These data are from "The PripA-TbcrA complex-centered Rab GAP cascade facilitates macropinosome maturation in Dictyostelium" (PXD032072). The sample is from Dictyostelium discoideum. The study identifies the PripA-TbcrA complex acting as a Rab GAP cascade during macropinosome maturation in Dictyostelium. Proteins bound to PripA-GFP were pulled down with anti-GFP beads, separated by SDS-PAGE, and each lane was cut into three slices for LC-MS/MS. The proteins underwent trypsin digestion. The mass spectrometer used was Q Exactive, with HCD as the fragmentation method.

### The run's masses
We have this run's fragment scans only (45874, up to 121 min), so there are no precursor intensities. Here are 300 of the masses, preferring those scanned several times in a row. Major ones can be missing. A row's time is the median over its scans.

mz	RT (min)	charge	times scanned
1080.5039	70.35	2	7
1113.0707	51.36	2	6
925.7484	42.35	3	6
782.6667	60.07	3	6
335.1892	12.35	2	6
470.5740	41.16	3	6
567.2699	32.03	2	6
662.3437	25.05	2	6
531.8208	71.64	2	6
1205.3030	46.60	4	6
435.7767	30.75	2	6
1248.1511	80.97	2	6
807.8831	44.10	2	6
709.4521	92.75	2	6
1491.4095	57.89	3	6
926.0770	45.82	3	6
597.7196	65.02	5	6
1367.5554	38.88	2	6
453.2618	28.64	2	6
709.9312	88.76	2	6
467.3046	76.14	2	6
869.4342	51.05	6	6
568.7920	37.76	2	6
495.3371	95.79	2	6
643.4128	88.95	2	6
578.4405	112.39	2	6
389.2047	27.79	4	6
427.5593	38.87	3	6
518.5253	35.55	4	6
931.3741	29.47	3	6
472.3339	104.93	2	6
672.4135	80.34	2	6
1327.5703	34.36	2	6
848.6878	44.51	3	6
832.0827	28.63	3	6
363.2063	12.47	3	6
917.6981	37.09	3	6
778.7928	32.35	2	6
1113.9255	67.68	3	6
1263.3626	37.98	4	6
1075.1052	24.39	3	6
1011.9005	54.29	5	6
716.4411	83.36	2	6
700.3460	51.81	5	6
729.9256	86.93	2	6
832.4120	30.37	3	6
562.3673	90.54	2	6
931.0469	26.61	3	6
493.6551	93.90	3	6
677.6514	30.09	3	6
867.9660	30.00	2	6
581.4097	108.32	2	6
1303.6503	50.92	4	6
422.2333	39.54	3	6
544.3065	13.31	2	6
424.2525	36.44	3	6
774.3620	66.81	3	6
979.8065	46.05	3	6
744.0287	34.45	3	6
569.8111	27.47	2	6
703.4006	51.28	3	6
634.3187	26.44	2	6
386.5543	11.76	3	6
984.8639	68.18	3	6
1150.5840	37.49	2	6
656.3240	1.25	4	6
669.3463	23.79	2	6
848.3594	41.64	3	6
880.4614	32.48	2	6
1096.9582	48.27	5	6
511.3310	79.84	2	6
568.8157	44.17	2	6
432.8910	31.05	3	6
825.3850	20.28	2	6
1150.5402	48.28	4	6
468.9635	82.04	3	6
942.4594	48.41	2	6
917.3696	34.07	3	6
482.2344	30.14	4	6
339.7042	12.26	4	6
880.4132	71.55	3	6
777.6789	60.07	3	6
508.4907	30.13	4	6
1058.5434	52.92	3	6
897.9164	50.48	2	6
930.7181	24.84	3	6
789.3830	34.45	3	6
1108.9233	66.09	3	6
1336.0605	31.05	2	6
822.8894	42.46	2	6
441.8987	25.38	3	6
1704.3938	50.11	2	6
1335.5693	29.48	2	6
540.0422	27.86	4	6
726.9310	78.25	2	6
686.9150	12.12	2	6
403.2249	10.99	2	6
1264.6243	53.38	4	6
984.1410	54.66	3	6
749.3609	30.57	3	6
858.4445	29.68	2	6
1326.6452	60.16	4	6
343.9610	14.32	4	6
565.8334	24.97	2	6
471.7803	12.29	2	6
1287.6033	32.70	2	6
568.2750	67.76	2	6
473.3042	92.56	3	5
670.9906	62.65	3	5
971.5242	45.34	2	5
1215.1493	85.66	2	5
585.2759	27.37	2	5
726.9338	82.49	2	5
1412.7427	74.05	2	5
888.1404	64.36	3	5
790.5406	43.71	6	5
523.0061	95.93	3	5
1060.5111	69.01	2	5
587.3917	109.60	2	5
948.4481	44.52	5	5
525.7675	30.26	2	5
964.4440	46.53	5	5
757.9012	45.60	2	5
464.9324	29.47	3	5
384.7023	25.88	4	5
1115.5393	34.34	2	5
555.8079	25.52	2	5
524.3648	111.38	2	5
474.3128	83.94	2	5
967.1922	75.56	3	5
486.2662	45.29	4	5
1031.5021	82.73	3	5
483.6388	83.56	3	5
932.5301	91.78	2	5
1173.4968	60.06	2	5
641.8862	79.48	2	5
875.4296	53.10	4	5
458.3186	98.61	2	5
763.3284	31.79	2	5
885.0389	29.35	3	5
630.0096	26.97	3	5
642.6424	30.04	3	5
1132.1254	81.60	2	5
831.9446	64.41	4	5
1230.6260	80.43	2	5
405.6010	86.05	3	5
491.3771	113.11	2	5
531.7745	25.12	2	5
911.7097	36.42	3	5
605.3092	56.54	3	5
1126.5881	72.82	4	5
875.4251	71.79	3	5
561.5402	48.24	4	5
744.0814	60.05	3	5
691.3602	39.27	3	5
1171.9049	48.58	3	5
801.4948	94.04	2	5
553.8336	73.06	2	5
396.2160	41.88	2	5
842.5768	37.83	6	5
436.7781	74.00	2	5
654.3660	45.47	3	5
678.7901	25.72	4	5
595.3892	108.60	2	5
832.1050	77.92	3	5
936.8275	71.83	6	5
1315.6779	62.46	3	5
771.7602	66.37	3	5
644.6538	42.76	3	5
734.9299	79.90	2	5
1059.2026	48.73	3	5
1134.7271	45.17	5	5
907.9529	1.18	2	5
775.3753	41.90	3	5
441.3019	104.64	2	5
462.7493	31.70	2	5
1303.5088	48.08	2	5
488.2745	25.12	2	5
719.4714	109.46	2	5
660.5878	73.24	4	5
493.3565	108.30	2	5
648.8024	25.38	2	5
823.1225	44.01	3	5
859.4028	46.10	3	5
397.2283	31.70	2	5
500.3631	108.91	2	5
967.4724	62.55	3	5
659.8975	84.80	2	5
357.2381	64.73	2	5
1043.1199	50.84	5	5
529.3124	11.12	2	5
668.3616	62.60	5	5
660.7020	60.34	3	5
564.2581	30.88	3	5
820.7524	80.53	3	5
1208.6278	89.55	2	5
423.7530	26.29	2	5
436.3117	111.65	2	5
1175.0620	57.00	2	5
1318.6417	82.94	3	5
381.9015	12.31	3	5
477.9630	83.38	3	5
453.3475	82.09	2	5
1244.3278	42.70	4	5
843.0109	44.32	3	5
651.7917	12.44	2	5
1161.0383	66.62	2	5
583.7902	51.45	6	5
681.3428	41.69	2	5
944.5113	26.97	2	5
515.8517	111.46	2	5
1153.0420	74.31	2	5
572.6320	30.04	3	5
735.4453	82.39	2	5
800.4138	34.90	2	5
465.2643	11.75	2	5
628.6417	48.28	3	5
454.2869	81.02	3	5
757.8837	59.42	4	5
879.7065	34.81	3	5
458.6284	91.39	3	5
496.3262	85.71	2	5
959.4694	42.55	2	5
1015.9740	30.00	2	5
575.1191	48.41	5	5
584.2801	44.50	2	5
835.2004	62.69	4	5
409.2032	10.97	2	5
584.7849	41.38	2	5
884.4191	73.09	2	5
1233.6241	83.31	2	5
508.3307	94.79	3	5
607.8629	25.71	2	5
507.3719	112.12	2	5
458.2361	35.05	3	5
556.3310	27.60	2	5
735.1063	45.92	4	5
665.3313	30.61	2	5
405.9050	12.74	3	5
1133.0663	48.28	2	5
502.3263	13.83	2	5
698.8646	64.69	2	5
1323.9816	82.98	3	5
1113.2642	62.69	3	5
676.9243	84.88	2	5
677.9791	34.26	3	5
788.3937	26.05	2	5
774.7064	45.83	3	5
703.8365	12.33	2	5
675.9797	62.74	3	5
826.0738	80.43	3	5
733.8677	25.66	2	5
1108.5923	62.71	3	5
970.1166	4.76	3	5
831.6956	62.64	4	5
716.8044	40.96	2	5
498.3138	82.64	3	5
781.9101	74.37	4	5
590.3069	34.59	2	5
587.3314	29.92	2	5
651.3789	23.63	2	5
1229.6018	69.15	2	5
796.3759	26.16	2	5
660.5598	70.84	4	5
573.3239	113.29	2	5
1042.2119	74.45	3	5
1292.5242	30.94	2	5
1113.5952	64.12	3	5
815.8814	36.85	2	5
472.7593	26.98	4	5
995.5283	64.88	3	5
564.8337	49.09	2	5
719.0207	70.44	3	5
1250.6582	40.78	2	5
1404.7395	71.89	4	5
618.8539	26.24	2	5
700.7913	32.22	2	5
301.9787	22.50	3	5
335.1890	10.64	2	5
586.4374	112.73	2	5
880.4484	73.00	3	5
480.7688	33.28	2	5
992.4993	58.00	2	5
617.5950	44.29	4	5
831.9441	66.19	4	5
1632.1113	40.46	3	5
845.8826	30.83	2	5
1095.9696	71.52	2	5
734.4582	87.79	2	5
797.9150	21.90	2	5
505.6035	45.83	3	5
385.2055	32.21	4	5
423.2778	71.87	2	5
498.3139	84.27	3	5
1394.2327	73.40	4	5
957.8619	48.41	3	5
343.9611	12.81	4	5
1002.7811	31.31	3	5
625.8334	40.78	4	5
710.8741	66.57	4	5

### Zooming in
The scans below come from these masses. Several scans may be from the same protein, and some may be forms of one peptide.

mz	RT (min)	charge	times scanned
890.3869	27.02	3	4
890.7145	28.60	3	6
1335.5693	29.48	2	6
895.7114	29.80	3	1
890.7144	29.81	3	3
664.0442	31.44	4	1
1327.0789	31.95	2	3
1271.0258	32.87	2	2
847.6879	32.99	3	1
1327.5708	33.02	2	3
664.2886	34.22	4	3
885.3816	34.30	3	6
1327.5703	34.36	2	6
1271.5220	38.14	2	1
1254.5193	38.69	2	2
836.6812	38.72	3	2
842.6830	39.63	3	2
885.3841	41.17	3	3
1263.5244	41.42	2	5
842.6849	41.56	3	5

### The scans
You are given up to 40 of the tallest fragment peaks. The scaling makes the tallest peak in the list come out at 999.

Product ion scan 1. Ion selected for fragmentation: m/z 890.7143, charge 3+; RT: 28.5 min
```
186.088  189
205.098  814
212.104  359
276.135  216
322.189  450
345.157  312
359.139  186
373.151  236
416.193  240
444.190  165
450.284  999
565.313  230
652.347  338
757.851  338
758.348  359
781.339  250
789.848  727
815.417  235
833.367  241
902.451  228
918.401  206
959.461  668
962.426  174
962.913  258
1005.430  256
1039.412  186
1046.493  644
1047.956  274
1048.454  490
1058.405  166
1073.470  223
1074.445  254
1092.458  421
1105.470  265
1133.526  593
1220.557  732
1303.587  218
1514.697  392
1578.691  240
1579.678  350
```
First choice: FGANANGN[+0.9840]GNSSPNM[+15.9949]SSSGSYSDFRK
Conf.: low, 45%
Other candidates: FGANAN[+0.9840]GNGNSSPNM[+15.9949]SSSGSYSDFRK [very low, 35%]; FGANANGNGN[+0.9840]SSPNM[+15.9949]SSSGSYSDFRK [very low, 10%]
The site of the modification is ambiguous.
Protein: PH domain-containing protein DDB_G0275795 (DDB_G0275795, Q1ZXL0)
Peak annotations (first sequence):
internal AN	186.088
b2+	205.098
internal PN	212.104
b3+	276.135
internal PNM[+15.9949]	359.139
b4-NH3+	373.151
b5-NH3+	444.190
y3+	450.284
y4+	565.313
y5+	652.347
y14-CH4SO++	757.851
y14-CH4SO++ 13C	758.348
y14-NH3++	781.339
y14++	789.848
y6+	815.417
y15++	833.367
y7+	902.451
y8+	959.461
y18++	962.426
y9+	1046.493
y21++	1105.470
y10+	1133.526
y11+	1220.557
y14-CH4SO+	1514.697
y14+	1578.691

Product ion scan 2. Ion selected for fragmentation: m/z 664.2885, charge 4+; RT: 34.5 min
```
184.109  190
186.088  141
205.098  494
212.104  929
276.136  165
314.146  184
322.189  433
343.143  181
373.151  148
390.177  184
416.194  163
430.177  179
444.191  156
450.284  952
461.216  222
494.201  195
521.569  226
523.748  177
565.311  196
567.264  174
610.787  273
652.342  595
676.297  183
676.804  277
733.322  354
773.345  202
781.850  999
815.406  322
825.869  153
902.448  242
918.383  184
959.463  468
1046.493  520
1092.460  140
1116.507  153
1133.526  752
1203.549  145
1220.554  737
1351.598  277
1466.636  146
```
First choice: FGANANGN[+0.9840]GNSSPNMSSSGSYSDFRK
Conf.: low, 50%
Other candidates: FGANAN[+0.9840]GNGNSSPNMSSSGSYSDFRK [very low, 30%]; FGANANGNGN[+0.9840]SSPNMSSSGSYSDFRK [very low, 10%]
Protein: PH domain-containing protein DDB_G0275795 (DDB_G0275795, Q1ZXL0)
Peak annotations (first sequence):
internal PN-CO	184.109
internal AN	186.088
b2+	205.098
internal PN	212.104
b3+	276.136
internal GANA	314.146
internal PNM	343.143
b4-NH3+	373.151
b4+	390.177
internal SPNM	430.177
b5-NH3+	444.191
y3+	450.284
b5+	461.216
y14+++	521.569
y9++	523.748
y4+	565.311
y10++	567.264
y11++	610.787
y5+	652.342
y12++	676.297
y12++ 13C	676.804
y13++	733.322
y14-NH3++	773.345
y14++	781.850
y6+	815.406
y7+	902.448
b10+	918.383
y8+	959.463
y9+	1046.493
y10-NH3+	1116.507
y10+	1133.526
y11+	1220.554
y12+	1351.598

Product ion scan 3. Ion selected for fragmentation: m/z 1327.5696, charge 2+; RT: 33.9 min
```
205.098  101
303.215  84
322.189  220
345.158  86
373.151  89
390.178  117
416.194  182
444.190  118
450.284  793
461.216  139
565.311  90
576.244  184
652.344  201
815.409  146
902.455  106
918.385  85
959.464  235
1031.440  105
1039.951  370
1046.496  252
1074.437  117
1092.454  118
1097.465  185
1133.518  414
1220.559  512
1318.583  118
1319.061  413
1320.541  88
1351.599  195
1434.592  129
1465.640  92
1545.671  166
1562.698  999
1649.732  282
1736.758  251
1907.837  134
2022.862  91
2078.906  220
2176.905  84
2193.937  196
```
First choice: FGANAN[+0.9840]GNGNSSPNMSSSGSYSDFRK
Conf.: very high, 98%
Protein: PH domain-containing protein DDB_G0275795 (DDB_G0275795, Q1ZXL0)
Peak annotations:
b2+	205.098
y2+	303.215
b4-NH3+	373.151
b4+	390.178
b5-NH3+	444.190
y3+	450.284
b5+	461.216
y4+	565.311
b6+	576.244
y5+	652.344
y6+	815.409
y8+	959.464
y20-NH3++	1031.440
y20++	1039.951
y9+	1046.496
b12-H2O+	1074.437
y21++	1097.465
y10+	1133.518
y11+	1220.559
p-NH3++	1319.061
y12+	1351.599
y13+	1465.640
y14-NH3+	1545.671
y14+	1562.698
y15+	1649.732
y16+	1736.758
y18+	1907.837
y20+	2078.906
y21-NH3+	2176.905
y21+	2193.937

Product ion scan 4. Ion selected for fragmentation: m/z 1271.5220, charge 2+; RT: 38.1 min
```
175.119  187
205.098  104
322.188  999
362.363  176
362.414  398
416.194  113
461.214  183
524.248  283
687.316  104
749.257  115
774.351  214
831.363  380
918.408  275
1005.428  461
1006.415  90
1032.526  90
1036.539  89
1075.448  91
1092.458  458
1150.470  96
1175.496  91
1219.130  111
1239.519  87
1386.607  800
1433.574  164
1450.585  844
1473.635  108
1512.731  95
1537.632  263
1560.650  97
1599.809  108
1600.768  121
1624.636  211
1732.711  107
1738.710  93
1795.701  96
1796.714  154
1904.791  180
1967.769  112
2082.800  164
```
Relative to scan 3, the neutral mass is about 112.10 Da lighter. The peaks in common include that scan's b2+ and b5+. Shifted by that mass: scan 3's y12+ to 1239.519 (y11+ here), y15+ to 1537.632 (y14+ here).
First choice: FGANANGN[+0.9840]GNSSPNM[+15.9949]SSSGSYSDFR
Conf.: low, 55%
Other candidates: FGANANGNGN[+0.9840]SSPNM[+15.9949]SSSGSYSDFR [very low, 20%]; FGANAN[+0.9840]GNGNSSPNM[+15.9949]SSSGSYSDFR [very low, 10%]
The site of the modification is ambiguous.
Protein: PH domain-containing protein DDB_G0275795 (DDB_G0275795, Q1ZXL0), if the peptide is right
Peak annotations (first sequence):
y1+	175.119
b2+	205.098
y2+	322.188
b5+	461.214
y4+	524.248
y5+	687.316
y6+	774.351
y7+	831.363
y8+	918.408
y9+	1005.428
y10-NH3+	1075.448
y10+	1092.458
y11-CH4SO+	1175.496
y11+	1239.519
y13-NH3+	1433.574
b15+	1450.585
y14-CH4SO+	1473.635
y14+	1537.632
b17+	1624.636
y16+	1738.710
y17+	1795.701
y17+ 13C	1796.714
y19+	1967.769

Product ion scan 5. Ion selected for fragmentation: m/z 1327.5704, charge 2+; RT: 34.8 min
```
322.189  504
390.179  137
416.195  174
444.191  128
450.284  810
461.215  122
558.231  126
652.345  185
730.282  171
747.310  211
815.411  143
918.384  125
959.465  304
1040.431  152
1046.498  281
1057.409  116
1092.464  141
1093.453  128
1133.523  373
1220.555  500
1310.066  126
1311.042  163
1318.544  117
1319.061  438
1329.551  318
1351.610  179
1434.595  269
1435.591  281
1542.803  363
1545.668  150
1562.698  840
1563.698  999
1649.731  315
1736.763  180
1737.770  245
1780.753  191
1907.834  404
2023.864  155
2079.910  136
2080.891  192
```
Same precursor as scan 3. A modification may sit on another residue here, which would move the fragments between the two sites. Shared peaks include scan 3's y9+, y10+, y11+, y12+, y14+, y15+, y16+ and y18+.
First choice: FGANANGN[+0.9840]GNSSPNMSSSGSYSDFRK
Conf.: high, 95%
Protein: PH domain-containing protein DDB_G0275795 (DDB_G0275795, Q1ZXL0)
Peak annotations:
b4+	390.179
b5-NH3+	444.191
y3+	450.284
b5+	461.215
b6-NH3+	558.231
y5+	652.345
b8-NH3+	730.282
b8+	747.310
y6+	815.411
b10+	918.384
y8+	959.465
y20++	1040.431
y9+	1046.498
y10+	1133.523
y11+	1220.555
p-H2O++	1318.544
p-NH3++	1319.061
y12+	1351.610
b15+	1434.595
b15+ 13C	1435.591
y14-NH3+	1545.668
y14+	1562.698
y14+ 13C	1563.698
y15+	1649.731
y16+	1736.763
y16+ 13C	1737.770
y18+	1907.834
y20+	2079.910

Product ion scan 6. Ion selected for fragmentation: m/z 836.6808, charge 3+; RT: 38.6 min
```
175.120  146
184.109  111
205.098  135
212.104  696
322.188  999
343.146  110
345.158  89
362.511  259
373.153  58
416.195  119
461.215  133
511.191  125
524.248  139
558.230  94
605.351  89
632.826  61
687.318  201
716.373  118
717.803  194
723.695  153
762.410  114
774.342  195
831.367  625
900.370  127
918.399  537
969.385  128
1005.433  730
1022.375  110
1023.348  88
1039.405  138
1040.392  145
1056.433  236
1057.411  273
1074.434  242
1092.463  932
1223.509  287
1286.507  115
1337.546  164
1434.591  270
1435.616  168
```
First choice: FGANAN[-17.0265]GNGNSSPNMSSSGSYSDFR
Conf.: very low, 30%
Other candidates: FGANANGN[-17.0265]GNSSPNMSSSGSYSDFR [very low, 15%]; FGANANGNGN[-17.0265]SSPNMSSSGSYSDFR [very low, 15%]; FGAN[-17.0265]ANGNGNSSPNMSSSGSYSDFR [very low, 5%]
The site of the modification is ambiguous.
Protein: PH domain-containing protein DDB_G0275795 (DDB_G0275795, Q1ZXL0), if the peptide is right
Peak annotations (first sequence):
y1+	175.120
internal PN-CO	184.109
b2+	205.098
internal PN	212.104
y2+	322.188
internal PNM	343.146
b4-NH3+	373.153
b5+	461.215
y4+	524.248
b6+	558.230
y5+	687.318
y13++	717.803
y6+	774.342
y7+	831.367
b10+	900.370
y8+	918.399
b11-H2O+	969.385
y9+	1005.433
b12-NH3+	1057.411
b12+	1074.434
y10+	1092.463
y11+	1223.509
y12+	1337.546
y13+	1434.591

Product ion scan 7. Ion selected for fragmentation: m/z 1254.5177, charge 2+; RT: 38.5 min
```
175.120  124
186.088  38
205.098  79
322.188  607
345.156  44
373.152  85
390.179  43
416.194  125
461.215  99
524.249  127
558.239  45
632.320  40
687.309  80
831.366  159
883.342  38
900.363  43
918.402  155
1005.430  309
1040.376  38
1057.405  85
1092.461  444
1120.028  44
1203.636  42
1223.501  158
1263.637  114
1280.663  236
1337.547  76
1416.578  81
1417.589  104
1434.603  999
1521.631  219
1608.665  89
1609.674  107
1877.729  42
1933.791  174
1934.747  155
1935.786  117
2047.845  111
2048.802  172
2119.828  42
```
First choice: FGANANGN[-17.0265]GNSSPNMSSSGSYSDFR
Conf.: very low, 30%
Other candidates: FGANANGNGN[-17.0265]SSPNMSSSGSYSDFR [very low, 30%]; FGANAN[-17.0265]GNGNSSPNMSSSGSYSDFR [very low, 10%]
The site of the modification is ambiguous.
Protein: PH domain-containing protein DDB_G0275795 (DDB_G0275795, Q1ZXL0), if the peptide is right
Peak annotations (first sequence):
y1+	175.120
internal AN	186.088
b2+	205.098
y2+	322.188
b4-NH3+	373.152
b4+	390.179
b5+	461.215
y4+	524.249
b6-NH3+	558.239
y5+	687.309
y7+	831.366
b10-NH3+	883.342
b10+	900.363
y8+	918.402
y9+	1005.430
b12-NH3+	1057.405
y10+	1092.461
y11+	1223.501
y12+	1337.547
b15+	1416.578
b15+ 13C	1417.589
y13+	1434.603
y14+	1521.631
y15+	1608.665
y15+ 13C	1609.674

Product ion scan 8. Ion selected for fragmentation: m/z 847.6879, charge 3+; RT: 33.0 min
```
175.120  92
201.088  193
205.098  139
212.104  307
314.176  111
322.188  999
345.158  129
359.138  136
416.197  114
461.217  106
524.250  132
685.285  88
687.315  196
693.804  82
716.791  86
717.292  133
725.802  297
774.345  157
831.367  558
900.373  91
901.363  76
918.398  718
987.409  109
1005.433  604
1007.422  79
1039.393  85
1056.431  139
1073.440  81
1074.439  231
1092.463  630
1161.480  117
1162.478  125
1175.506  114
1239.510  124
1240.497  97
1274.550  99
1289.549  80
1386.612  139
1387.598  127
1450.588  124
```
First choice: FGANANGNGNSSPNM[+15.9949]SSSGSYSDFR
Conf.: very high, 99%
Protein: PH domain-containing protein DDB_G0275795 (DDB_G0275795, Q1ZXL0)
Peak annotations:
y1+	175.120
b2+	205.098
internal PN	212.104
y2+	322.188
internal PNM[+15.9949]	359.138
b5+	461.217
y4+	524.250
y5+	687.315
y13-CH4SO++	693.804
y13-H2O++	716.791
y13-NH3++	717.292
y13++	725.802
y6+	774.345
y7+	831.367
y8+	918.398
y9+	1005.433
b12-H2O+	1073.440
b12-NH3+	1074.439
y10+	1092.463
y11-CH4SO+	1175.506
y11+	1239.510
y12-CH4SO+	1289.549
y13+	1450.588

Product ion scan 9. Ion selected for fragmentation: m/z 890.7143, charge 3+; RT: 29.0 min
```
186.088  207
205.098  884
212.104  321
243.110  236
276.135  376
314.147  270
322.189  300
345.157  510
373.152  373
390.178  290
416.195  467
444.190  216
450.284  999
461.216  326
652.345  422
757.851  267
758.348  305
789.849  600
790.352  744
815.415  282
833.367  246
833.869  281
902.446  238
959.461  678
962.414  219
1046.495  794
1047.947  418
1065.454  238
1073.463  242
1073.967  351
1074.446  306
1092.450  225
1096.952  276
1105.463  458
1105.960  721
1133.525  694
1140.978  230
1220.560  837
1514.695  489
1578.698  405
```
Compared with scan 5, this peptide measures about 15.99 Da heavier. Shared peaks include scan 5's b5+, y3+, y5+, y6+, y8+, y9+, y10+ and y11+. Shifted by that mass: that scan's y14+ to 1578.698.
First choice: FGANAN[+0.9840]GNGNSSPNM[+15.9949]SSSGSYSDFRK
Conf.: high, 95%
Protein: PH domain-containing protein DDB_G0275795 (DDB_G0275795, Q1ZXL0)
Peak annotations:
internal AN	186.088
b2+	205.098
internal PN	212.104
internal GAN	243.110
b3+	276.135
internal GANA	314.147
b4-NH3+	373.152
b4+	390.178
b5-NH3+	444.190
y3+	450.284
b5+	461.216
y5+	652.345
y14-CH4SO++	757.851
y14-CH4SO++ 13C	758.348
y14++	789.849
y14++ 13C	790.352
y6+	815.415
y15++	833.367
y15++ 13C	833.869
y7+	902.446
y8+	959.461
y18++	962.414
y9+	1046.495
y20++	1047.947
y21-CH4SO++	1073.463
y21-CH4SO++ 13C	1073.967
y21-NH3++	1096.952
y21++	1105.463
y21++ 13C	1105.960
y10+	1133.525
y22++	1140.978
y11+	1220.560
y14-CH4SO+	1514.695
y14+	1578.698

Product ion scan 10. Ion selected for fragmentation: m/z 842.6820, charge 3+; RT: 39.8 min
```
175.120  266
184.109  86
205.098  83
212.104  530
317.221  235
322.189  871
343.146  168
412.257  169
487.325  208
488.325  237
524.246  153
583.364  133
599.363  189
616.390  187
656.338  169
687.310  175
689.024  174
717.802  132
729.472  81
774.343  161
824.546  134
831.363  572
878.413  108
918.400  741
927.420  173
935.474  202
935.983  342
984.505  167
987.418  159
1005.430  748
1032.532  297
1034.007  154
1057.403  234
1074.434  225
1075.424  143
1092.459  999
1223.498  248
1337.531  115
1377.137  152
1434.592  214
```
First choice: FGANAN[+0.9840]GNGNSSPNMSSSGSYSDFR
Conf.: low, 40%
Other candidates: FGANANGN[+0.9840]GNSSPNMSSSGSYSDFR [low, 40%]; FGAN[+0.9840]ANGNGNSSPNMSSSGSYSDFR [very low, 5%]; FGANANGNGN[+0.9840]SSPNMSSSGSYSDFR [very low, 5%]
The site of the modification is ambiguous.
Protein: PH domain-containing protein DDB_G0275795 (DDB_G0275795, Q1ZXL0)
Peak annotations (first sequence):
y1+	175.120
internal PN-CO	184.109
b2+	205.098
internal PN	212.104
y2+	322.189
internal PNM	343.146
y4+	524.246
y5+	687.310
y13++	717.802
y6+	774.343
y7+	831.363
y8+	918.400
y9-H2O+	987.418
y9+	1005.430
b12-H2O+	1074.434
b12-NH3+	1075.424
y10+	1092.459
y11+	1223.498
y12+	1337.531
b15+	1434.592

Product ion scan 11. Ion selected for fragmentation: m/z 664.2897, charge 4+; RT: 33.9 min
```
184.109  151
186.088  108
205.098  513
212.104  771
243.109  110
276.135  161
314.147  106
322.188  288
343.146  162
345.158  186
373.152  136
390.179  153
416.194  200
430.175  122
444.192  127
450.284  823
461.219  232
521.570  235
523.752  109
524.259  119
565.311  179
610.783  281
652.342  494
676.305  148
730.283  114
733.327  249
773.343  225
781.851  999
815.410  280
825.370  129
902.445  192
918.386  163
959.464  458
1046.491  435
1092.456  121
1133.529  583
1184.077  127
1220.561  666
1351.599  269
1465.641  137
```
First choice: FGANANGN[+0.9840]GNSSPNMSSSGSYSDFRK
Conf.: low, 50%
Other candidates: FGANAN[+0.9840]GNGNSSPNMSSSGSYSDFRK [low, 40%]
The site of the modification is ambiguous.
Protein: PH domain-containing protein DDB_G0275795 (DDB_G0275795, Q1ZXL0)
Peak annotations (first sequence):
internal PN-CO	184.109
internal AN	186.088
b2+	205.098
internal PN	212.104
internal GAN	243.109
b3+	276.135
internal GANA	314.147
internal PNM	343.146
b4-NH3+	373.152
b4+	390.179
internal SPNM	430.175
b5-NH3+	444.192
y3+	450.284
b5+	461.219
y14+++	521.570
y9++	523.752
y4+	565.311
y11++	610.783
y5+	652.342
y12++	676.305
b8-NH3+	730.283
y13++	733.327
y14-NH3++	773.343
y14++	781.851
y6+	815.410
y15++	825.370
y7+	902.445
y8+	959.464
y9+	1046.491
y10+	1133.529
y11+	1220.561
y12+	1351.599
y13+	1465.641

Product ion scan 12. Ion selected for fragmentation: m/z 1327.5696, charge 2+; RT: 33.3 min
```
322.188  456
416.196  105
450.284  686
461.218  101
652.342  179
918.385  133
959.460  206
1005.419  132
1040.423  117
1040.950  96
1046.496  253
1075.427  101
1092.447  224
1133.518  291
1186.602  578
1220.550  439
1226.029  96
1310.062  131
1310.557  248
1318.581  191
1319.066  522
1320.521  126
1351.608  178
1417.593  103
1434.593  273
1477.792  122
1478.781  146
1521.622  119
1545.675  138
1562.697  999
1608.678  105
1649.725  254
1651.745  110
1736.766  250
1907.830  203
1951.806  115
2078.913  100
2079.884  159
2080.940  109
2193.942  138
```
The same precursor as scan 3. A modification may sit on another residue here, which would move the fragments between the two sites. Shared peaks include scan 3's y10+, y11+, y12+, y14+, y15+, y16+, y18+ and y21+.
First choice: FGANANGN[+0.9840]GNSSPNMSSSGSYSDFRK
Conf.: moderate, 75%
Other candidates: FGANAN[+0.9840]GNGNSSPNMSSSGSYSDFRK [very low, 20%]
The site of the modification is ambiguous.
Protein: PH domain-containing protein DDB_G0275795 (DDB_G0275795, Q1ZXL0)
Peak annotations (first sequence):
y3+	450.284
b5+	461.218
y5+	652.342
b10+	918.385
y8+	959.460
b11+	1005.419
y20++	1040.423
y9+	1046.496
b12-NH3+	1075.427
b12+	1092.447
y10+	1133.518
y11+	1220.550
p-H2O++	1318.581
p-NH3++	1319.066
y12+	1351.608
b15+	1434.593
b16+	1521.622
y14-NH3+	1545.675
y14+	1562.697
y15+	1649.725
y16+	1736.766
y18+	1907.830
y20+	2079.884
y21+	2193.942

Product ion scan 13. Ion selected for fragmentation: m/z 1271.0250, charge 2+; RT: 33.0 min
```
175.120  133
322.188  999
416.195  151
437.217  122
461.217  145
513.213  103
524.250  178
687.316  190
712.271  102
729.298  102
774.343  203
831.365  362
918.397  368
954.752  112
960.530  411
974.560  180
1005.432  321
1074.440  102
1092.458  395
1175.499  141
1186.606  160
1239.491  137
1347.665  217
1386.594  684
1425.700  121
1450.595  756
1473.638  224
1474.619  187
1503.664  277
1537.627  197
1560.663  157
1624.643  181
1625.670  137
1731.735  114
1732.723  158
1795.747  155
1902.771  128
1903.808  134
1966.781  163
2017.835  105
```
The same neutral mass as scan 8, in a different charge state and at about the same time. The peaks in common include scan 8's y5+, y6+, y7+, y8+, y9+, y10+, y11+ and y13+.
First choice: FGANANGNGNSSPNM[+15.9949]SSSGSYSDFR
Conf.: very high, 99%
Protein: PH domain-containing protein DDB_G0275795 (DDB_G0275795, Q1ZXL0)
Peak annotations:
y1+	175.120
y2+	322.188
y3+	437.217
b5+	461.217
y4+	524.250
y5+	687.316
b8-NH3+	729.298
y6+	774.343
y7+	831.365
y8+	918.397
y9+	1005.432
b12-NH3+	1074.440
y10+	1092.458
y11-CH4SO+	1175.499
y11+	1239.491
y13-CH4SO+	1386.594
y13+	1450.595
y14-CH4SO+	1473.638
y14+	1537.627
y15-CH4SO+	1560.663
y15+	1624.643
y17-CH4SO+	1731.735
y17-CH4SO+ 13C	1732.723
y17+	1795.747
y19+	1966.781

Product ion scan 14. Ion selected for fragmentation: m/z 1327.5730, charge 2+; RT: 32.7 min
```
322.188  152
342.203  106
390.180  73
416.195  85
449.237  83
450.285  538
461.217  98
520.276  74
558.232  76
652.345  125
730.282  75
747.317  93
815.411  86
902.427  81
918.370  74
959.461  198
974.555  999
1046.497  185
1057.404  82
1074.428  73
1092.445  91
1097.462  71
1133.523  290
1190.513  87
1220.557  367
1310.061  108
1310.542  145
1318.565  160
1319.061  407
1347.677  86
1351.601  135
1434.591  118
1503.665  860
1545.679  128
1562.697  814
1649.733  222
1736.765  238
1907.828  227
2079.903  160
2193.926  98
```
The same precursor as scan 5, but 2 min earlier. Shared peaks include scan 5's y10+, y11+, y12+, y14+, y15+, y16+, y18+ and y20+.
First choice: FGANANGN[+0.9840]GNSSPNMSSSGSYSDFRK
Conf.: high, 85%
Other candidates: FGANAN[+0.9840]GNGNSSPNMSSSGSYSDFRK [very low, 10%]
The site of the modification is ambiguous.
Protein: PH domain-containing protein DDB_G0275795 (DDB_G0275795, Q1ZXL0)
Peak annotations (first sequence):
b4+	390.180
y3+	450.285
b5+	461.217
b6-NH3+	558.232
y5+	652.345
b8-NH3+	730.282
b8+	747.317
y6+	815.411
b10+	918.370
y8+	959.461
y9+	1046.497
b12-H2O+	1074.428
b12+	1092.445
y21++	1097.462
y10+	1133.523
y11+	1220.557
p-H2O++	1318.565
p-NH3++	1319.061
y12+	1351.601
b15+	1434.591
y14-NH3+	1545.679
y14+	1562.697
y15+	1649.733
y16+	1736.765
y18+	1907.828
y20+	2079.903
y21+	2193.926

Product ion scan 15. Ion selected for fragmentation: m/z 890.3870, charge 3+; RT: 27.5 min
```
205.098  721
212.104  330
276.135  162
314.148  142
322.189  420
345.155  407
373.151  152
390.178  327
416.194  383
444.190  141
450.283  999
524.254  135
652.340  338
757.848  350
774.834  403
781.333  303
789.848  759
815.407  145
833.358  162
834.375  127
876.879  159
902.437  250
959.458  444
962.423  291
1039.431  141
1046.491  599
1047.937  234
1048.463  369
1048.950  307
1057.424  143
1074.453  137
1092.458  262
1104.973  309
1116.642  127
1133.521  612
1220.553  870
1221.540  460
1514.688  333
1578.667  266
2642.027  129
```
Compared with scan 9, this peptide measures about 0.98 Da lighter. Recurring here: that scan's y9+, y10+, y11+, y14+, y14++, y15++, y18++ and y20++. Shifted by that mass, divided by the ion's charge: that scan's y21++ to 1104.973.
First choice: FGANANGNGNSSPNM[+15.9949]SSSGSYSDFRK
Conf.: very high, 99%
Protein: PH domain-containing protein DDB_G0275795 (DDB_G0275795, Q1ZXL0)
Peak annotations:
b2+	205.098
internal PN	212.104
b3+	276.135
internal GANA	314.148
b4-NH3+	373.151
b4+	390.178
b5-NH3+	444.190
y3+	450.283
y5+	652.340
y14-CH4SO++	757.848
y14-NH3++	781.333
y14++	789.848
y6+	815.407
y15++	833.358
y16++	876.879
y7+	902.437
y8+	959.458
y18++	962.423
y20-NH3++	1039.431
y9+	1046.491
y20++	1047.937
y21++	1104.973
y10+	1133.521
y11+	1220.553
y14-CH4SO+	1514.688
y14+	1578.667

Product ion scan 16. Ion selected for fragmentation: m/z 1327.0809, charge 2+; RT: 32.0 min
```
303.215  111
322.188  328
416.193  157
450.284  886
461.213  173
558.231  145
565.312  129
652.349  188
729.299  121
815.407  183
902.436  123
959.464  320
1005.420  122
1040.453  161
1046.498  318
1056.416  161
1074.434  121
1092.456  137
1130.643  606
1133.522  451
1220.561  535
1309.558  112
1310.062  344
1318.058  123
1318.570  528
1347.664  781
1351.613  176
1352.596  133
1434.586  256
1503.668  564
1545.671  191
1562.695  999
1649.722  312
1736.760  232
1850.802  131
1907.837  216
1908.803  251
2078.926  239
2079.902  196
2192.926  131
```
Against scan 3, the neutral mass is about 0.98 Da lighter. The peaks in common include scan 3's y9+, y10+, y11+, y12+, y14+, y15+, y16+ and y18+. Shifted by that mass: scan 3's y21+ to 2192.926.
First choice: FGANANGNGNSSPNMSSSGSYSDFRK
Conf.: very high, 99%
Protein: PH domain-containing protein DDB_G0275795 (DDB_G0275795, Q1ZXL0)
Peak annotations:
y2+	303.215
y3+	450.284
b5+	461.213
b6-NH3+	558.231
y4+	565.312
y5+	652.349
b8-NH3+	729.299
y6+	815.407
y7+	902.436
y8+	959.464
y9+	1046.498
b12-NH3+	1074.434
y10+	1133.522
y11+	1220.561
p-H2O++	1318.058
p-NH3++	1318.570
y12+	1351.613
y14-NH3+	1545.671
y14+	1562.695
y15+	1649.722
y16+	1736.760
y17+	1850.802
y18+	1907.837
y21+	2192.926

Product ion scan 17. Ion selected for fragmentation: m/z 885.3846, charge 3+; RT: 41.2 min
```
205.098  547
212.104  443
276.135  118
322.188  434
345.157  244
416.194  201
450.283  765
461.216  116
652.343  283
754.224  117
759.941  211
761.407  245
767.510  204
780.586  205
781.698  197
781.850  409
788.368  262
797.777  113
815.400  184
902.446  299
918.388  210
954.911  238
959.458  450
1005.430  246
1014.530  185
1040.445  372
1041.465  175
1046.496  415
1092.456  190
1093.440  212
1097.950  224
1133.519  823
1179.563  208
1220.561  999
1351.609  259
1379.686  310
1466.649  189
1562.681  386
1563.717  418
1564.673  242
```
Same neutral mass as scan 14, at another charge, but 8 min later. A modification may sit on another residue here, which would move the fragments between the two sites. Shared peaks include that scan's y5+, y6+, y8+, y9+, y10+, y11+, y12+ and y14+.
First choice: FGANANGNGN[+0.9840]SSPNMSSSGSYSDFRK
Conf.: moderate, 75%
Other candidates: FGANANGN[+0.9840]GNSSPNMSSSGSYSDFRK [very low, 15%]
The site of the modification is ambiguous.
Protein: PH domain-containing protein DDB_G0275795 (DDB_G0275795, Q1ZXL0)
Peak annotations (first sequence):
b2+	205.098
internal PN	212.104
b3+	276.135
y3+	450.283
b5+	461.216
y5+	652.343
y14++	781.850
y6+	815.400
y7+	902.446
b10+	918.388
y18++	954.911
y8+	959.458
y20++	1040.445
y9+	1046.496
y10+	1133.519
y11+	1220.561
y12+	1351.609
y14+	1562.681

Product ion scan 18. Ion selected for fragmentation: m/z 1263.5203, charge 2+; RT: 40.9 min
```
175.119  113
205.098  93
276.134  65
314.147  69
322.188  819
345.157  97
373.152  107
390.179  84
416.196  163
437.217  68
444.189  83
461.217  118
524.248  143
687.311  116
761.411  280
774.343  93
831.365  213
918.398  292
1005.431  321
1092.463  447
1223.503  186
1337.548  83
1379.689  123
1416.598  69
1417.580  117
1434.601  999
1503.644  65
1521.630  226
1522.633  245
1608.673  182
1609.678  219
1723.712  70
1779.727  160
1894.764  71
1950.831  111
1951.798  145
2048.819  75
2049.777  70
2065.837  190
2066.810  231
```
Against scan 3, this peptide measures about 128.10 Da lighter. The peaks in common include scan 3's b2+, b4+ and b5+. Moved by the same mass: that scan's y2+ to 175.119 (y1+ here), y3+ to 322.188 (y2+ here), y4+ to 437.217 (y3+ here), y5+ to 524.248 (y4+ here), y6+ to 687.311 (y5+ here).
First choice: FGANANGN[+0.9840]GNSSPNMSSSGSYSDFR
Conf.: high, 95%
Protein: PH domain-containing protein DDB_G0275795 (DDB_G0275795, Q1ZXL0)
Peak annotations:
y1+	175.119
b2+	205.098
b3+	276.134
internal GANA	314.147
y2+	322.188
b4-NH3+	373.152
b4+	390.179
y3+	437.217
b5-NH3+	444.189
b5+	461.217
y4+	524.248
y5+	687.311
y6+	774.343
y7+	831.365
y8+	918.398
y9+	1005.431
y10+	1092.463
y11+	1223.503
y12+	1337.548
y13-H2O+	1416.598
y13-NH3+	1417.580
y13+	1434.601
y15+	1608.673
y15+ 13C	1609.678
y17+	1779.727
y18+	1894.764
y20+	2065.837

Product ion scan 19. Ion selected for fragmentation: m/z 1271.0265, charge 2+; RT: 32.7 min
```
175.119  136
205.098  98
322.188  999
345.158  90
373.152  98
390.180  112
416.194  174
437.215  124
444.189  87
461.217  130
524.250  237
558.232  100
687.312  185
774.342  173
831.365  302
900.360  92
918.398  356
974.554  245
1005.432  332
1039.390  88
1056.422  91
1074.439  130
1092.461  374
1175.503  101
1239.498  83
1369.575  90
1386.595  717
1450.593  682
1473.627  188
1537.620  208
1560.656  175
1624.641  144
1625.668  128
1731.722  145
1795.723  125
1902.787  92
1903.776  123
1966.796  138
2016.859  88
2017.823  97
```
Same precursor as scan 13 and at about the same time. Shared peaks include that scan's y8+, y9+, y10+, y11+, y13+, y14+, y17+ and y19+.
First choice: FGANANGNGNSSPNM[+15.9949]SSSGSYSDFR
Conf.: very high, 99%
Protein: PH domain-containing protein DDB_G0275795 (DDB_G0275795, Q1ZXL0)
Peak annotations:
y1+	175.119
b2+	205.098
y2+	322.188
b4-NH3+	373.152
b4+	390.180
y3+	437.215
b5-NH3+	444.189
b5+	461.217
y4+	524.250
b6-NH3+	558.232
y5+	687.312
y6+	774.342
y7+	831.365
b10-NH3+	900.360
y8+	918.398
y9+	1005.432
y10+	1092.461
y11-CH4SO+	1175.503
y11+	1239.498
y13-CH4SO+	1386.595
y13+	1450.593
y14-CH4SO+	1473.627
y14+	1537.620
y15-CH4SO+	1560.656
y17-CH4SO+	1731.722
y17+	1795.723
y19-CH4SO+	1902.787
y19-CH4SO+ 13C	1903.776
y19+	1966.796

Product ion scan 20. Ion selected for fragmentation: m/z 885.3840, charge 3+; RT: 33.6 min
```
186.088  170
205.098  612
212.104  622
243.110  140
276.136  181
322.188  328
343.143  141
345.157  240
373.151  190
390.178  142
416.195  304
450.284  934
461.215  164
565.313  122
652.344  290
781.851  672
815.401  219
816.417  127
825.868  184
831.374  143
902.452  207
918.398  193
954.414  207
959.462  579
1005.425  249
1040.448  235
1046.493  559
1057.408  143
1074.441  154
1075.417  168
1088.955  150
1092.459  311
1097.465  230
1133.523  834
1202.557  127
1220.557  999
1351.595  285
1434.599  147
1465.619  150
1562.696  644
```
The same neutral mass as scan 14, at another charge. Recurring here: that scan's y6+, y8+, y9+, y10+, y11+, y12+, y14+ and y21++.
First choice: FGANANGN[+0.9840]GNSSPNMSSSGSYSDFRK
Conf.: high, 90%
Other candidates: FGANAN[+0.9840]GNGNSSPNMSSSGSYSDFRK [very low, 5%]
The site of the modification is ambiguous.
Protein: PH domain-containing protein DDB_G0275795 (DDB_G0275795, Q1ZXL0)
Peak annotations (first sequence):
internal AN	186.088
b2+	205.098
internal PN	212.104
internal GAN	243.110
b3+	276.136
internal PNM	343.143
b4-NH3+	373.151
b4+	390.178
y3+	450.284
b5+	461.215
y4+	565.313
y5+	652.344
y14++	781.851
y6+	815.401
y7+	902.452
y18++	954.414
y8+	959.462
y20++	1040.448
y9+	1046.493
b12-H2O+	1074.441
b12-NH3+	1075.417
y21-NH3++	1088.955
y21++	1097.465
y10+	1133.523
y11-H2O+	1202.557
y11+	1220.557
y12+	1351.595
y14+	1562.696

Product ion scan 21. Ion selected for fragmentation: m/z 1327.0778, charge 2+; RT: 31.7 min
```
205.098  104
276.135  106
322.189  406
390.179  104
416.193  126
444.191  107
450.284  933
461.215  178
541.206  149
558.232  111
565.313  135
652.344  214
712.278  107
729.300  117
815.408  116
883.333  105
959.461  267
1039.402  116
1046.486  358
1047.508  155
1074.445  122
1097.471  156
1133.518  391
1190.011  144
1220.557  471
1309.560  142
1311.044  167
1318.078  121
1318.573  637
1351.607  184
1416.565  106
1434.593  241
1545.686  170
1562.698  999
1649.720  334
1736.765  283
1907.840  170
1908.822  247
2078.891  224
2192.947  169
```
Same precursor as scan 16 and at about the same time. The peaks in common include that scan's y10+, y11+, y12+, y14+, y15+, y16+, y18+ and y21+.
First choice: FGANANGNGNSSPNMSSSGSYSDFRK
Conf.: very high, 99%
Protein: PH domain-containing protein DDB_G0275795 (DDB_G0275795, Q1ZXL0)
Peak annotations:
b2+	205.098
b3+	276.135
b4+	390.179
b5-NH3+	444.191
y3+	450.284
b5+	461.215
b6-NH3+	558.232
y4+	565.313
y5+	652.344
b8-NH3+	729.300
y6+	815.408
y8+	959.461
y9+	1046.486
y10+	1133.518
y11+	1220.557
p-H2O++	1318.078
p-NH3++	1318.573
y12+	1351.607
b15-NH3+	1416.565
y14-NH3+	1545.686
y14+	1562.698
y15+	1649.720
y16+	1736.765
y18+	1907.840
y20+	2078.891
y21+	2192.947

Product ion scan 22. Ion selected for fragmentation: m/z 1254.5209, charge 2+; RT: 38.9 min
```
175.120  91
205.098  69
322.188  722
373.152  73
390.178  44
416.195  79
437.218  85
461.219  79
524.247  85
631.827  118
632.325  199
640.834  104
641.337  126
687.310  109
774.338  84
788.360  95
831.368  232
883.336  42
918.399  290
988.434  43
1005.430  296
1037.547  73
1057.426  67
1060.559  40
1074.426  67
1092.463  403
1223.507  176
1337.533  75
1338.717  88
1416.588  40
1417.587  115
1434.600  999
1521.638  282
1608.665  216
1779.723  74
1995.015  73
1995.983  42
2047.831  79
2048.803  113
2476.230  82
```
First choice: FGANANGN[-17.0265]GNSSPNMSSSGSYSDFR
Conf.: very low, 35%
Other candidates: FGANAN[-17.0265]GNGNSSPNMSSSGSYSDFR [very low, 35%]
The site of the modification is ambiguous.
Protein: PH domain-containing protein DDB_G0275795 (DDB_G0275795, Q1ZXL0), if the peptide is right
Peak annotations (first sequence):
y1+	175.120
b2+	205.098
y2+	322.188
b4-NH3+	373.152
b4+	390.178
y3+	437.218
b5+	461.219
y4+	524.247
y5+	687.310
y6+	774.338
y7+	831.368
b10-NH3+	883.336
y8+	918.399
y9+	1005.430
b12+	1074.426
y10+	1092.463
y11+	1223.507
y12+	1337.533
y13-H2O+	1416.588
y13-NH3+	1417.587
y13+	1434.600
y14+	1521.638
y15+	1608.665
y17+	1779.723
y20+	2047.831

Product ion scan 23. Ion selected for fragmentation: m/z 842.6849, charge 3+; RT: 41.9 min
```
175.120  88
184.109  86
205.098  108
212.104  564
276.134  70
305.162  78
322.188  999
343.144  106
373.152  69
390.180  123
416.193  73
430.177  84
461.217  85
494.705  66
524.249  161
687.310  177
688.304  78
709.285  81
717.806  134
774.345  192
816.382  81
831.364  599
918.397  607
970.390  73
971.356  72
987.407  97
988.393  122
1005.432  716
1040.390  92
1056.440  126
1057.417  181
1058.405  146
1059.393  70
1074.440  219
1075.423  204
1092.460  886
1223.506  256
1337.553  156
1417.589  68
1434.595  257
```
First choice: FGANANGN[+0.9840]GNSSPNMSSSGSYSDFR
Conf.: low, 40%
Other candidates: FGANAN[+0.9840]GNGNSSPNMSSSGSYSDFR [low, 40%]; FGANANGNGN[+0.9840]SSPNMSSSGSYSDFR [very low, 10%]
Protein: PH domain-containing protein DDB_G0275795 (DDB_G0275795, Q1ZXL0)
Peak annotations (first sequence):
y1+	175.120
internal PN-CO	184.109
b2+	205.098
internal PN	212.104
b3+	276.134
y2-NH3+	305.162
y2+	322.188
internal PNM	343.144
b4-NH3+	373.152
b4+	390.180
y7++	416.193
internal SPNM	430.177
b5+	461.217
y9-NH3++	494.705
y4+	524.249
y5+	687.310
y13-NH3++	709.285
y13++	717.806
y6+	774.345
y7+	831.364
y8+	918.397
b11-H2O+	987.407
b11-NH3+	988.393
y9+	1005.432
b12-H2O+	1074.440
b12-NH3+	1075.423
y10+	1092.460
y11+	1223.506
y12+	1337.553
y13-NH3+	1417.589
b15+	1434.595

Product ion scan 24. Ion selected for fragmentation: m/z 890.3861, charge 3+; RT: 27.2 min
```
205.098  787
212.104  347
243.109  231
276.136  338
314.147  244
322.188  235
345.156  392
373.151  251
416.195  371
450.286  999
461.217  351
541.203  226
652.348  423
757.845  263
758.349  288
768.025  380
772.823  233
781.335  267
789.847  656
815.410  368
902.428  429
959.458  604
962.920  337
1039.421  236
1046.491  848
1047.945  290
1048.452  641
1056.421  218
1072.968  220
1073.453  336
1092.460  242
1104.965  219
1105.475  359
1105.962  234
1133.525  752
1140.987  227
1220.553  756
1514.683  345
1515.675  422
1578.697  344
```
The same precursor as scan 15 and at about the same time. The peaks in common include scan 15's y8+, y9+, y10+, y11+, y14+, y14++, y20++ and y21++.
First choice: FGANANGNGNSSPNM[+15.9949]SSSGSYSDFRK
Conf.: very high, 99%
Protein: PH domain-containing protein DDB_G0275795 (DDB_G0275795, Q1ZXL0)
Peak annotations:
b2+	205.098
internal PN	212.104
internal GAN	243.109
b3+	276.136
internal GANA	314.147
b4-NH3+	373.151
y3+	450.286
b5+	461.217
y5+	652.348
y14-CH4SO++	757.845
y14-CH4SO++ 13C	758.349
y14-NH3++	781.335
y14++	789.847
y6+	815.410
y7+	902.428
y8+	959.458
y20-NH3++	1039.421
y9+	1046.491
y20++	1047.945
y20++ 13C	1048.452
y21-CH4SO++	1072.968
b12-H2O+	1073.453
y21++	1104.965
y21++ 13C	1105.475
y10+	1133.525
y11+	1220.553
y14-CH4SO+	1514.683
y14-CH4SO+ 13C	1515.675
y14+	1578.697

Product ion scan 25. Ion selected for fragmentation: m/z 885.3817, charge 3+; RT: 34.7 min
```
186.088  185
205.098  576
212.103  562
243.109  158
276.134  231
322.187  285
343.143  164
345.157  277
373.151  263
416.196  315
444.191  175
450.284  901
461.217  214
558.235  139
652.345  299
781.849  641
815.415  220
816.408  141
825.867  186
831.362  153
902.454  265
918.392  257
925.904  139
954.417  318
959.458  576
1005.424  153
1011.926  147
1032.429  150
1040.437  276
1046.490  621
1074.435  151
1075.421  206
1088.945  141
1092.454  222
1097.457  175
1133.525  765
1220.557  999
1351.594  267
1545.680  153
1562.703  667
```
Same neutral mass as scan 3, at another charge. A modification may sit on another residue here, which would move the fragments between the two sites. Shared peaks include that scan's y6+, y8+, y9+, y10+, y11+, y12+, y14+ and y21++.
First choice: FGANANGN[+0.9840]GNSSPNMSSSGSYSDFRK
Conf.: very high, 98%
Protein: PH domain-containing protein DDB_G0275795 (DDB_G0275795, Q1ZXL0)
Peak annotations:
internal AN	186.088
b2+	205.098
internal PN	212.103
internal GAN	243.109
b3+	276.134
internal PNM	343.143
b4-NH3+	373.151
b5-NH3+	444.191
y3+	450.284
b5+	461.217
b6-NH3+	558.235
y5+	652.345
y14++	781.849
y6+	815.415
y7+	902.454
y17++	925.904
y18++	954.417
y8+	959.458
y19++	1011.926
y20++	1040.437
y9+	1046.490
b12-H2O+	1074.435
b12-NH3+	1075.421
y21-NH3++	1088.945
b12+	1092.454
y21++	1097.457
y10+	1133.525
y11+	1220.557
y12+	1351.594
y14-NH3+	1545.680
y14+	1562.703

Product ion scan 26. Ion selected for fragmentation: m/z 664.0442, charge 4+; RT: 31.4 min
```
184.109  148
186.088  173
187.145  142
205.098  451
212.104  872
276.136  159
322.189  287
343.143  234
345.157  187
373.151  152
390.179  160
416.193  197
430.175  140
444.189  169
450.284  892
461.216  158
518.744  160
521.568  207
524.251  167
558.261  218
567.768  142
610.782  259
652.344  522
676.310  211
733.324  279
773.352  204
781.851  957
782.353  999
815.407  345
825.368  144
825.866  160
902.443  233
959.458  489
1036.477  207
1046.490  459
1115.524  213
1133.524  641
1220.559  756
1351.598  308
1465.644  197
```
The same neutral mass as scan 16, at another charge. Recurring here: that scan's y5+, y6+, y7+, y8+, y9+, y10+, y11+ and y12+.
First choice: FGANANGNGNSSPNMSSSGSYSDFRK
Conf.: very high, 99%
Protein: PH domain-containing protein DDB_G0275795 (DDB_G0275795, Q1ZXL0)
Peak annotations:
internal PN-CO	184.109
internal AN	186.088
b2+	205.098
internal PN	212.104
b3+	276.136
internal PNM	343.143
b4-NH3+	373.151
b4+	390.179
internal SPNM	430.175
b5-NH3+	444.189
y3+	450.284
b5+	461.216
y14+++	521.568
y10-H2O++	558.261
y11++	610.782
y5+	652.344
y12++	676.310
y13++	733.324
y14++	781.851
y14++ 13C	782.353
y6+	815.407
y15++	825.368
y15++ 13C	825.866
y7+	902.443
y8+	959.458
y9+	1046.490
y10-H2O+	1115.524
y10+	1133.524
y11+	1220.559
y12+	1351.598
y13+	1465.644

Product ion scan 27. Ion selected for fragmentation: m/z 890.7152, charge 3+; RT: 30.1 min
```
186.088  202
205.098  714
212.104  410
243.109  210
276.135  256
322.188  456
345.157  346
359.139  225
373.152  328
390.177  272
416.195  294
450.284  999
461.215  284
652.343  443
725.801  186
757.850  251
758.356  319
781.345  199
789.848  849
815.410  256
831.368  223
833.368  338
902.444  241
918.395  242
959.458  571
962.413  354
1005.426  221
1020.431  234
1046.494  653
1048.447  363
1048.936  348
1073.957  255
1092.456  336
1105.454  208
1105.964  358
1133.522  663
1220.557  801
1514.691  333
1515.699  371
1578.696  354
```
Same precursor as scan 9. A modification may sit on another residue here, which would move the fragments between the two sites. Recurring here: that scan's y9+, y10+, y11+, y14+, y14++, y15++, y18++ and y21++.
First choice: FGANANGN[+0.9840]GNSSPNM[+15.9949]SSSGSYSDFRK
Conf.: high, 95%
Protein: PH domain-containing protein DDB_G0275795 (DDB_G0275795, Q1ZXL0)
Peak annotations:
internal AN	186.088
b2+	205.098
internal PN	212.104
internal GAN	243.109
b3+	276.135
internal PNM[+15.9949]	359.139
b4-NH3+	373.152
b4+	390.177
y3+	450.284
b5+	461.215
y5+	652.343
y14-CH4SO++	757.850
y14-CH4SO++ 13C	758.356
y14-NH3++	781.345
y14++	789.848
y6+	815.410
y15++	833.368
y7+	902.444
y8+	959.458
y18++	962.413
y9+	1046.494
y20++	1048.447
b12+	1092.456
y21++	1105.454
y21++ 13C	1105.964
y10+	1133.522
y11+	1220.557
y14-CH4SO+	1514.691
y14-CH4SO+ 13C	1515.699
y14+	1578.696

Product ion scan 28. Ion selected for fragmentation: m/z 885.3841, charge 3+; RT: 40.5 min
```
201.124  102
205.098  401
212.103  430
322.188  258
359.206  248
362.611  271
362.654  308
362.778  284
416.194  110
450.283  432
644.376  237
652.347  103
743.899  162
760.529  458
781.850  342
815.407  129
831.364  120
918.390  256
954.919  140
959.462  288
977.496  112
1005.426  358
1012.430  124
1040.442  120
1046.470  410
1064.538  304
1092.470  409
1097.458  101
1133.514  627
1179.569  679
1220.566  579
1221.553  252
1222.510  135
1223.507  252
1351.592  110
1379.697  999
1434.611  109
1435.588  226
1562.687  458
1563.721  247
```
The same precursor as scan 20, but 7 min later. A modification may sit on another residue here, which would move the fragments between the two sites. Shared peaks include scan 20's y9+, y10+, y11+, y12+, y14+, y14++, y20++ and y21++.
First choice: FGANANGNGN[+0.9840]SSPNMSSSGSYSDFRK
Conf.: low, 55%
Other candidates: FGANANGN[+0.9840]GNSSPNMSSSGSYSDFRK [low, 40%]
The site of the modification is ambiguous.
Protein: PH domain-containing protein DDB_G0275795 (DDB_G0275795, Q1ZXL0)
Peak annotations (first sequence):
b2+	205.098
y3+	450.283
y5+	652.347
y14++	781.850
y6+	815.407
y18++	954.919
y8+	959.462
y20++	1040.442
y9+	1046.470
y21++	1097.458
y10+	1133.514
y11+	1220.566
y12+	1351.592
y14+	1562.687

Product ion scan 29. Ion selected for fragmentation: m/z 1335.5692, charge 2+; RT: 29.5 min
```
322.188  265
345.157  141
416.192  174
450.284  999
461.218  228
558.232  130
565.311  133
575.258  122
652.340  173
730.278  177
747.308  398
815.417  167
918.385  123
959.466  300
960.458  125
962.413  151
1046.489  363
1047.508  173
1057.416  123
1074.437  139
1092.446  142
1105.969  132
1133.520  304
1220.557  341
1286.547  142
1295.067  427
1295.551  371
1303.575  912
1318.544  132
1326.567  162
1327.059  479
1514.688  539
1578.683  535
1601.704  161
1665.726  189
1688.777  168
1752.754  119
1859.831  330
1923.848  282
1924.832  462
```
The same neutral mass as scan 27, at another charge. Shared peaks include scan 27's y5+, y6+, y8+, y9+, y10+, y11+, y14+ and y18++.
First choice: FGANANGN[+0.9840]GNSSPNM[+15.9949]SSSGSYSDFRK
Conf.: very high, 98%
Protein: PH domain-containing protein DDB_G0275795 (DDB_G0275795, Q1ZXL0)
Peak annotations:
y3+	450.284
b5+	461.218
b6-NH3+	558.232
y4+	565.311
b6+	575.258
y5+	652.340
b8-NH3+	730.278
b8+	747.308
y6+	815.417
b10+	918.385
y8+	959.466
y18++	962.413
y9+	1046.489
b12-H2O+	1074.437
b12+	1092.446
y10+	1133.520
y11+	1220.557
p-H2O++	1326.567
p-NH3++	1327.059
y14-CH4SO+	1514.688
y14+	1578.683
y15+	1665.726
y16+	1752.754
y18-CH4SO+	1859.831
y18+	1923.848

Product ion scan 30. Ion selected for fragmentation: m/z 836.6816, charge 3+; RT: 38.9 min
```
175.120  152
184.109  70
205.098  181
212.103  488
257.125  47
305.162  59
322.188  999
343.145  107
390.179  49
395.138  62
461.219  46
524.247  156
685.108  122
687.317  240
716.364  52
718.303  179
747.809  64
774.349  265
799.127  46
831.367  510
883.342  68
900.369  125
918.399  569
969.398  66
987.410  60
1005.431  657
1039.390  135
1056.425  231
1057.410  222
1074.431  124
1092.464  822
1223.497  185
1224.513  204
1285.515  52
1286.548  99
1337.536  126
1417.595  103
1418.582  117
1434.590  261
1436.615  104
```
First choice: FGANAN[-17.0265]GNGNSSPNMSSSGSYSDFR
Conf.: very low, 25%
Other candidates: FGANANGN[-17.0265]GNSSPNMSSSGSYSDFR [very low, 25%]; FGANANGNGN[-17.0265]SSPNMSSSGSYSDFR [very low, 25%]
The site of the modification is ambiguous.
Protein: PH domain-containing protein DDB_G0275795 (DDB_G0275795, Q1ZXL0), if the peptide is right
Peak annotations (first sequence):
y1+	175.120
internal PN-CO	184.109
b2+	205.098
internal PN	212.103
internal ANA	257.125
y2-NH3+	305.162
y2+	322.188
internal PNM	343.145
b4+	390.179
b5+	461.219
y4+	524.247
y5+	687.317
y6+	774.349
y7+	831.367
b10-NH3+	883.342
b10+	900.369
y8+	918.399
b11-H2O+	969.398
b11+	987.410
y9+	1005.431
b12-H2O+	1056.425
b12-NH3+	1057.410
b12+	1074.431
y10+	1092.464
y11+	1223.497
b14+	1285.515
y12+	1337.536
y13-NH3+	1417.595
y13+	1434.590

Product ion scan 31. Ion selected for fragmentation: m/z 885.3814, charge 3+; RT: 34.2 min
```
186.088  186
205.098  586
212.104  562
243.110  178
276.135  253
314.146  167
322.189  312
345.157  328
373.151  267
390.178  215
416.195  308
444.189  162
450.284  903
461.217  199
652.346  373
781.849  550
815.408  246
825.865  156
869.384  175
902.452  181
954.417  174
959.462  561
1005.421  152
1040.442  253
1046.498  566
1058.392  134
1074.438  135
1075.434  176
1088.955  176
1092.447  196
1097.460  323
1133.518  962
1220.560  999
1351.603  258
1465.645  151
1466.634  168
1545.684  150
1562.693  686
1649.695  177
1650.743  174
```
Same precursor as scan 25. Shared peaks include that scan's y10+, y11+, y12+, y14+, y14++, y18++, y20++ and y21++.
First choice: FGANANGN[+0.9840]GNSSPNMSSSGSYSDFRK
Conf.: high, 90%
Protein: PH domain-containing protein DDB_G0275795 (DDB_G0275795, Q1ZXL0)
Peak annotations:
internal AN	186.088
b2+	205.098
internal PN	212.104
internal GAN	243.110
b3+	276.135
internal GANA	314.146
b4-NH3+	373.151
b4+	390.178
b5-NH3+	444.189
y3+	450.284
b5+	461.217
y5+	652.346
y14++	781.849
y6+	815.408
y7+	902.452
y18++	954.417
y8+	959.462
y20++	1040.442
y9+	1046.498
b12-H2O+	1074.438
b12-H2O+ 13C	1075.434
y21-NH3++	1088.955
b12+	1092.447
y21++	1097.460
y10+	1133.518
y11+	1220.560
y12+	1351.603
y13+	1465.645
y14-NH3+	1545.684
y14+	1562.693

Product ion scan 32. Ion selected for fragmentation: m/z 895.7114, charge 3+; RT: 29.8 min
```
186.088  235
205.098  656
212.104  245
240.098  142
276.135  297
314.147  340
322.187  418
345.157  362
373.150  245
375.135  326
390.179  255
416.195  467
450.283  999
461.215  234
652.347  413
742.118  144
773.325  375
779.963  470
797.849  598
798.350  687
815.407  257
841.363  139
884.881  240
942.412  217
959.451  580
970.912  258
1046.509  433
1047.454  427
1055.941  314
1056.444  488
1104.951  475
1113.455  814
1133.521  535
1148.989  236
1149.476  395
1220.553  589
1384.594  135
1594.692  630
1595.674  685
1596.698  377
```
Relative to scan 26, this peptide measures about 31.96 Da heavier. The peaks in common include scan 26's b5+, y3+, y5+, y6+, y8+, y9+, y10+ and y11+. Moved by the same mass, divided by the ion's charge: scan 26's y14++ to 797.849, y15++ to 841.363.
First choice: FGANANGNGNSSPNM[+31.9898]SSSGSYSDFRK
Conf.: high, 85%
Protein: PH domain-containing protein DDB_G0275795 (DDB_G0275795, Q1ZXL0)
Peak annotations:
internal AN	186.088
b2+	205.098
internal PN	212.104
b3+	276.135
internal GANA	314.147
b4-NH3+	373.150
internal PNM[+31.9898]	375.135
b4+	390.179
y3+	450.283
b5+	461.215
y5+	652.347
y14++	797.849
y14++ 13C	798.350
y6+	815.407
y15++	841.363
y16++	884.881
y8+	959.451
y9+	1046.509
y20++	1055.941
y20++ 13C	1056.444
y10+	1133.521
y11+	1220.553
y14+	1594.692

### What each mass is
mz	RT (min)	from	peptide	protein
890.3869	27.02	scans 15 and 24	FGANANGNGNSSPNM[+15.9949]SSSGSYSDFRK	DDB_G0275795
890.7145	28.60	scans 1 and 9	FGANAN[+0.9840]GNGNSSPNM[+15.9949]SSSGSYSDFRK	DDB_G0275795
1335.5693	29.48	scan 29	FGANANGN[+0.9840]GNSSPNM[+15.9949]SSSGSYSDFRK	DDB_G0275795
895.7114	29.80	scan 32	FGANANGNGNSSPNM[+31.9898]SSSGSYSDFRK	DDB_G0275795
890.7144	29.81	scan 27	FGANANGN[+0.9840]GNSSPNM[+15.9949]SSSGSYSDFRK	DDB_G0275795
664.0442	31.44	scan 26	FGANANGNGNSSPNMSSSGSYSDFRK	DDB_G0275795
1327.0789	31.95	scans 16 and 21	FGANANGNGNSSPNMSSSGSYSDFRK	DDB_G0275795
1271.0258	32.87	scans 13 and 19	FGANANGNGNSSPNM[+15.9949]SSSGSYSDFR	DDB_G0275795
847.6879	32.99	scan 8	FGANANGNGNSSPNM[+15.9949]SSSGSYSDFR	DDB_G0275795
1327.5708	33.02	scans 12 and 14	FGANANGN[+0.9840]GNSSPNMSSSGSYSDFRK (site uncertain)	DDB_G0275795
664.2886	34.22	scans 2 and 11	FGANANGN[+0.9840]GNSSPNMSSSGSYSDFRK (site uncertain)	DDB_G0275795
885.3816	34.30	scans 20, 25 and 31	FGANANGN[+0.9840]GNSSPNMSSSGSYSDFRK	DDB_G0275795
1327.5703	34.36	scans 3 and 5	FGANAN[+0.9840]GNGNSSPNMSSSGSYSDFRK	DDB_G0275795
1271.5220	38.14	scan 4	FGANANGN[+0.9840]GNSSPNM[+15.9949]SSSGSYSDFR (uncertain)	DDB_G0275795, if the peptide is right
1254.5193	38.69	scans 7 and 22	FGANANGN[-17.0265]GNSSPNMSSSGSYSDFR (only a guess)	DDB_G0275795, if the peptide is right
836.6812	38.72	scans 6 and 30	FGANAN[-17.0265]GNGNSSPNMSSSGSYSDFR (only a guess)	DDB_G0275795, if the peptide is right
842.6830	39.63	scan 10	FGANAN[+0.9840]GNGNSSPNMSSSGSYSDFR (site uncertain)	DDB_G0275795
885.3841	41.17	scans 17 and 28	FGANANGNGN[+0.9840]SSPNMSSSGSYSDFRK (site uncertain)	DDB_G0275795
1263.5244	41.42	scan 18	FGANANGN[+0.9840]GNSSPNMSSSGSYSDFR	DDB_G0275795
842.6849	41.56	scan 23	FGANANGN[+0.9840]GNSSPNMSSSGSYSDFR (uncertain)	DDB_G0275795

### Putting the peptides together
- Scans 1, 2, 3, 5, 8, 9, 10, 11, 12, 13, 14, 15, 16, 17, 18, 19, 20, 21, 23, 24, 25, 26, 27, 28, 29, 31 and 32: 2 peptides of PH domain-containing protein DDB_G0275795 (DDB_G0275795, Q1ZXL0). These scans cover residues 227-252 of its 808 residues. Scans 4, 6, 7, 22 and 30 may belong here too.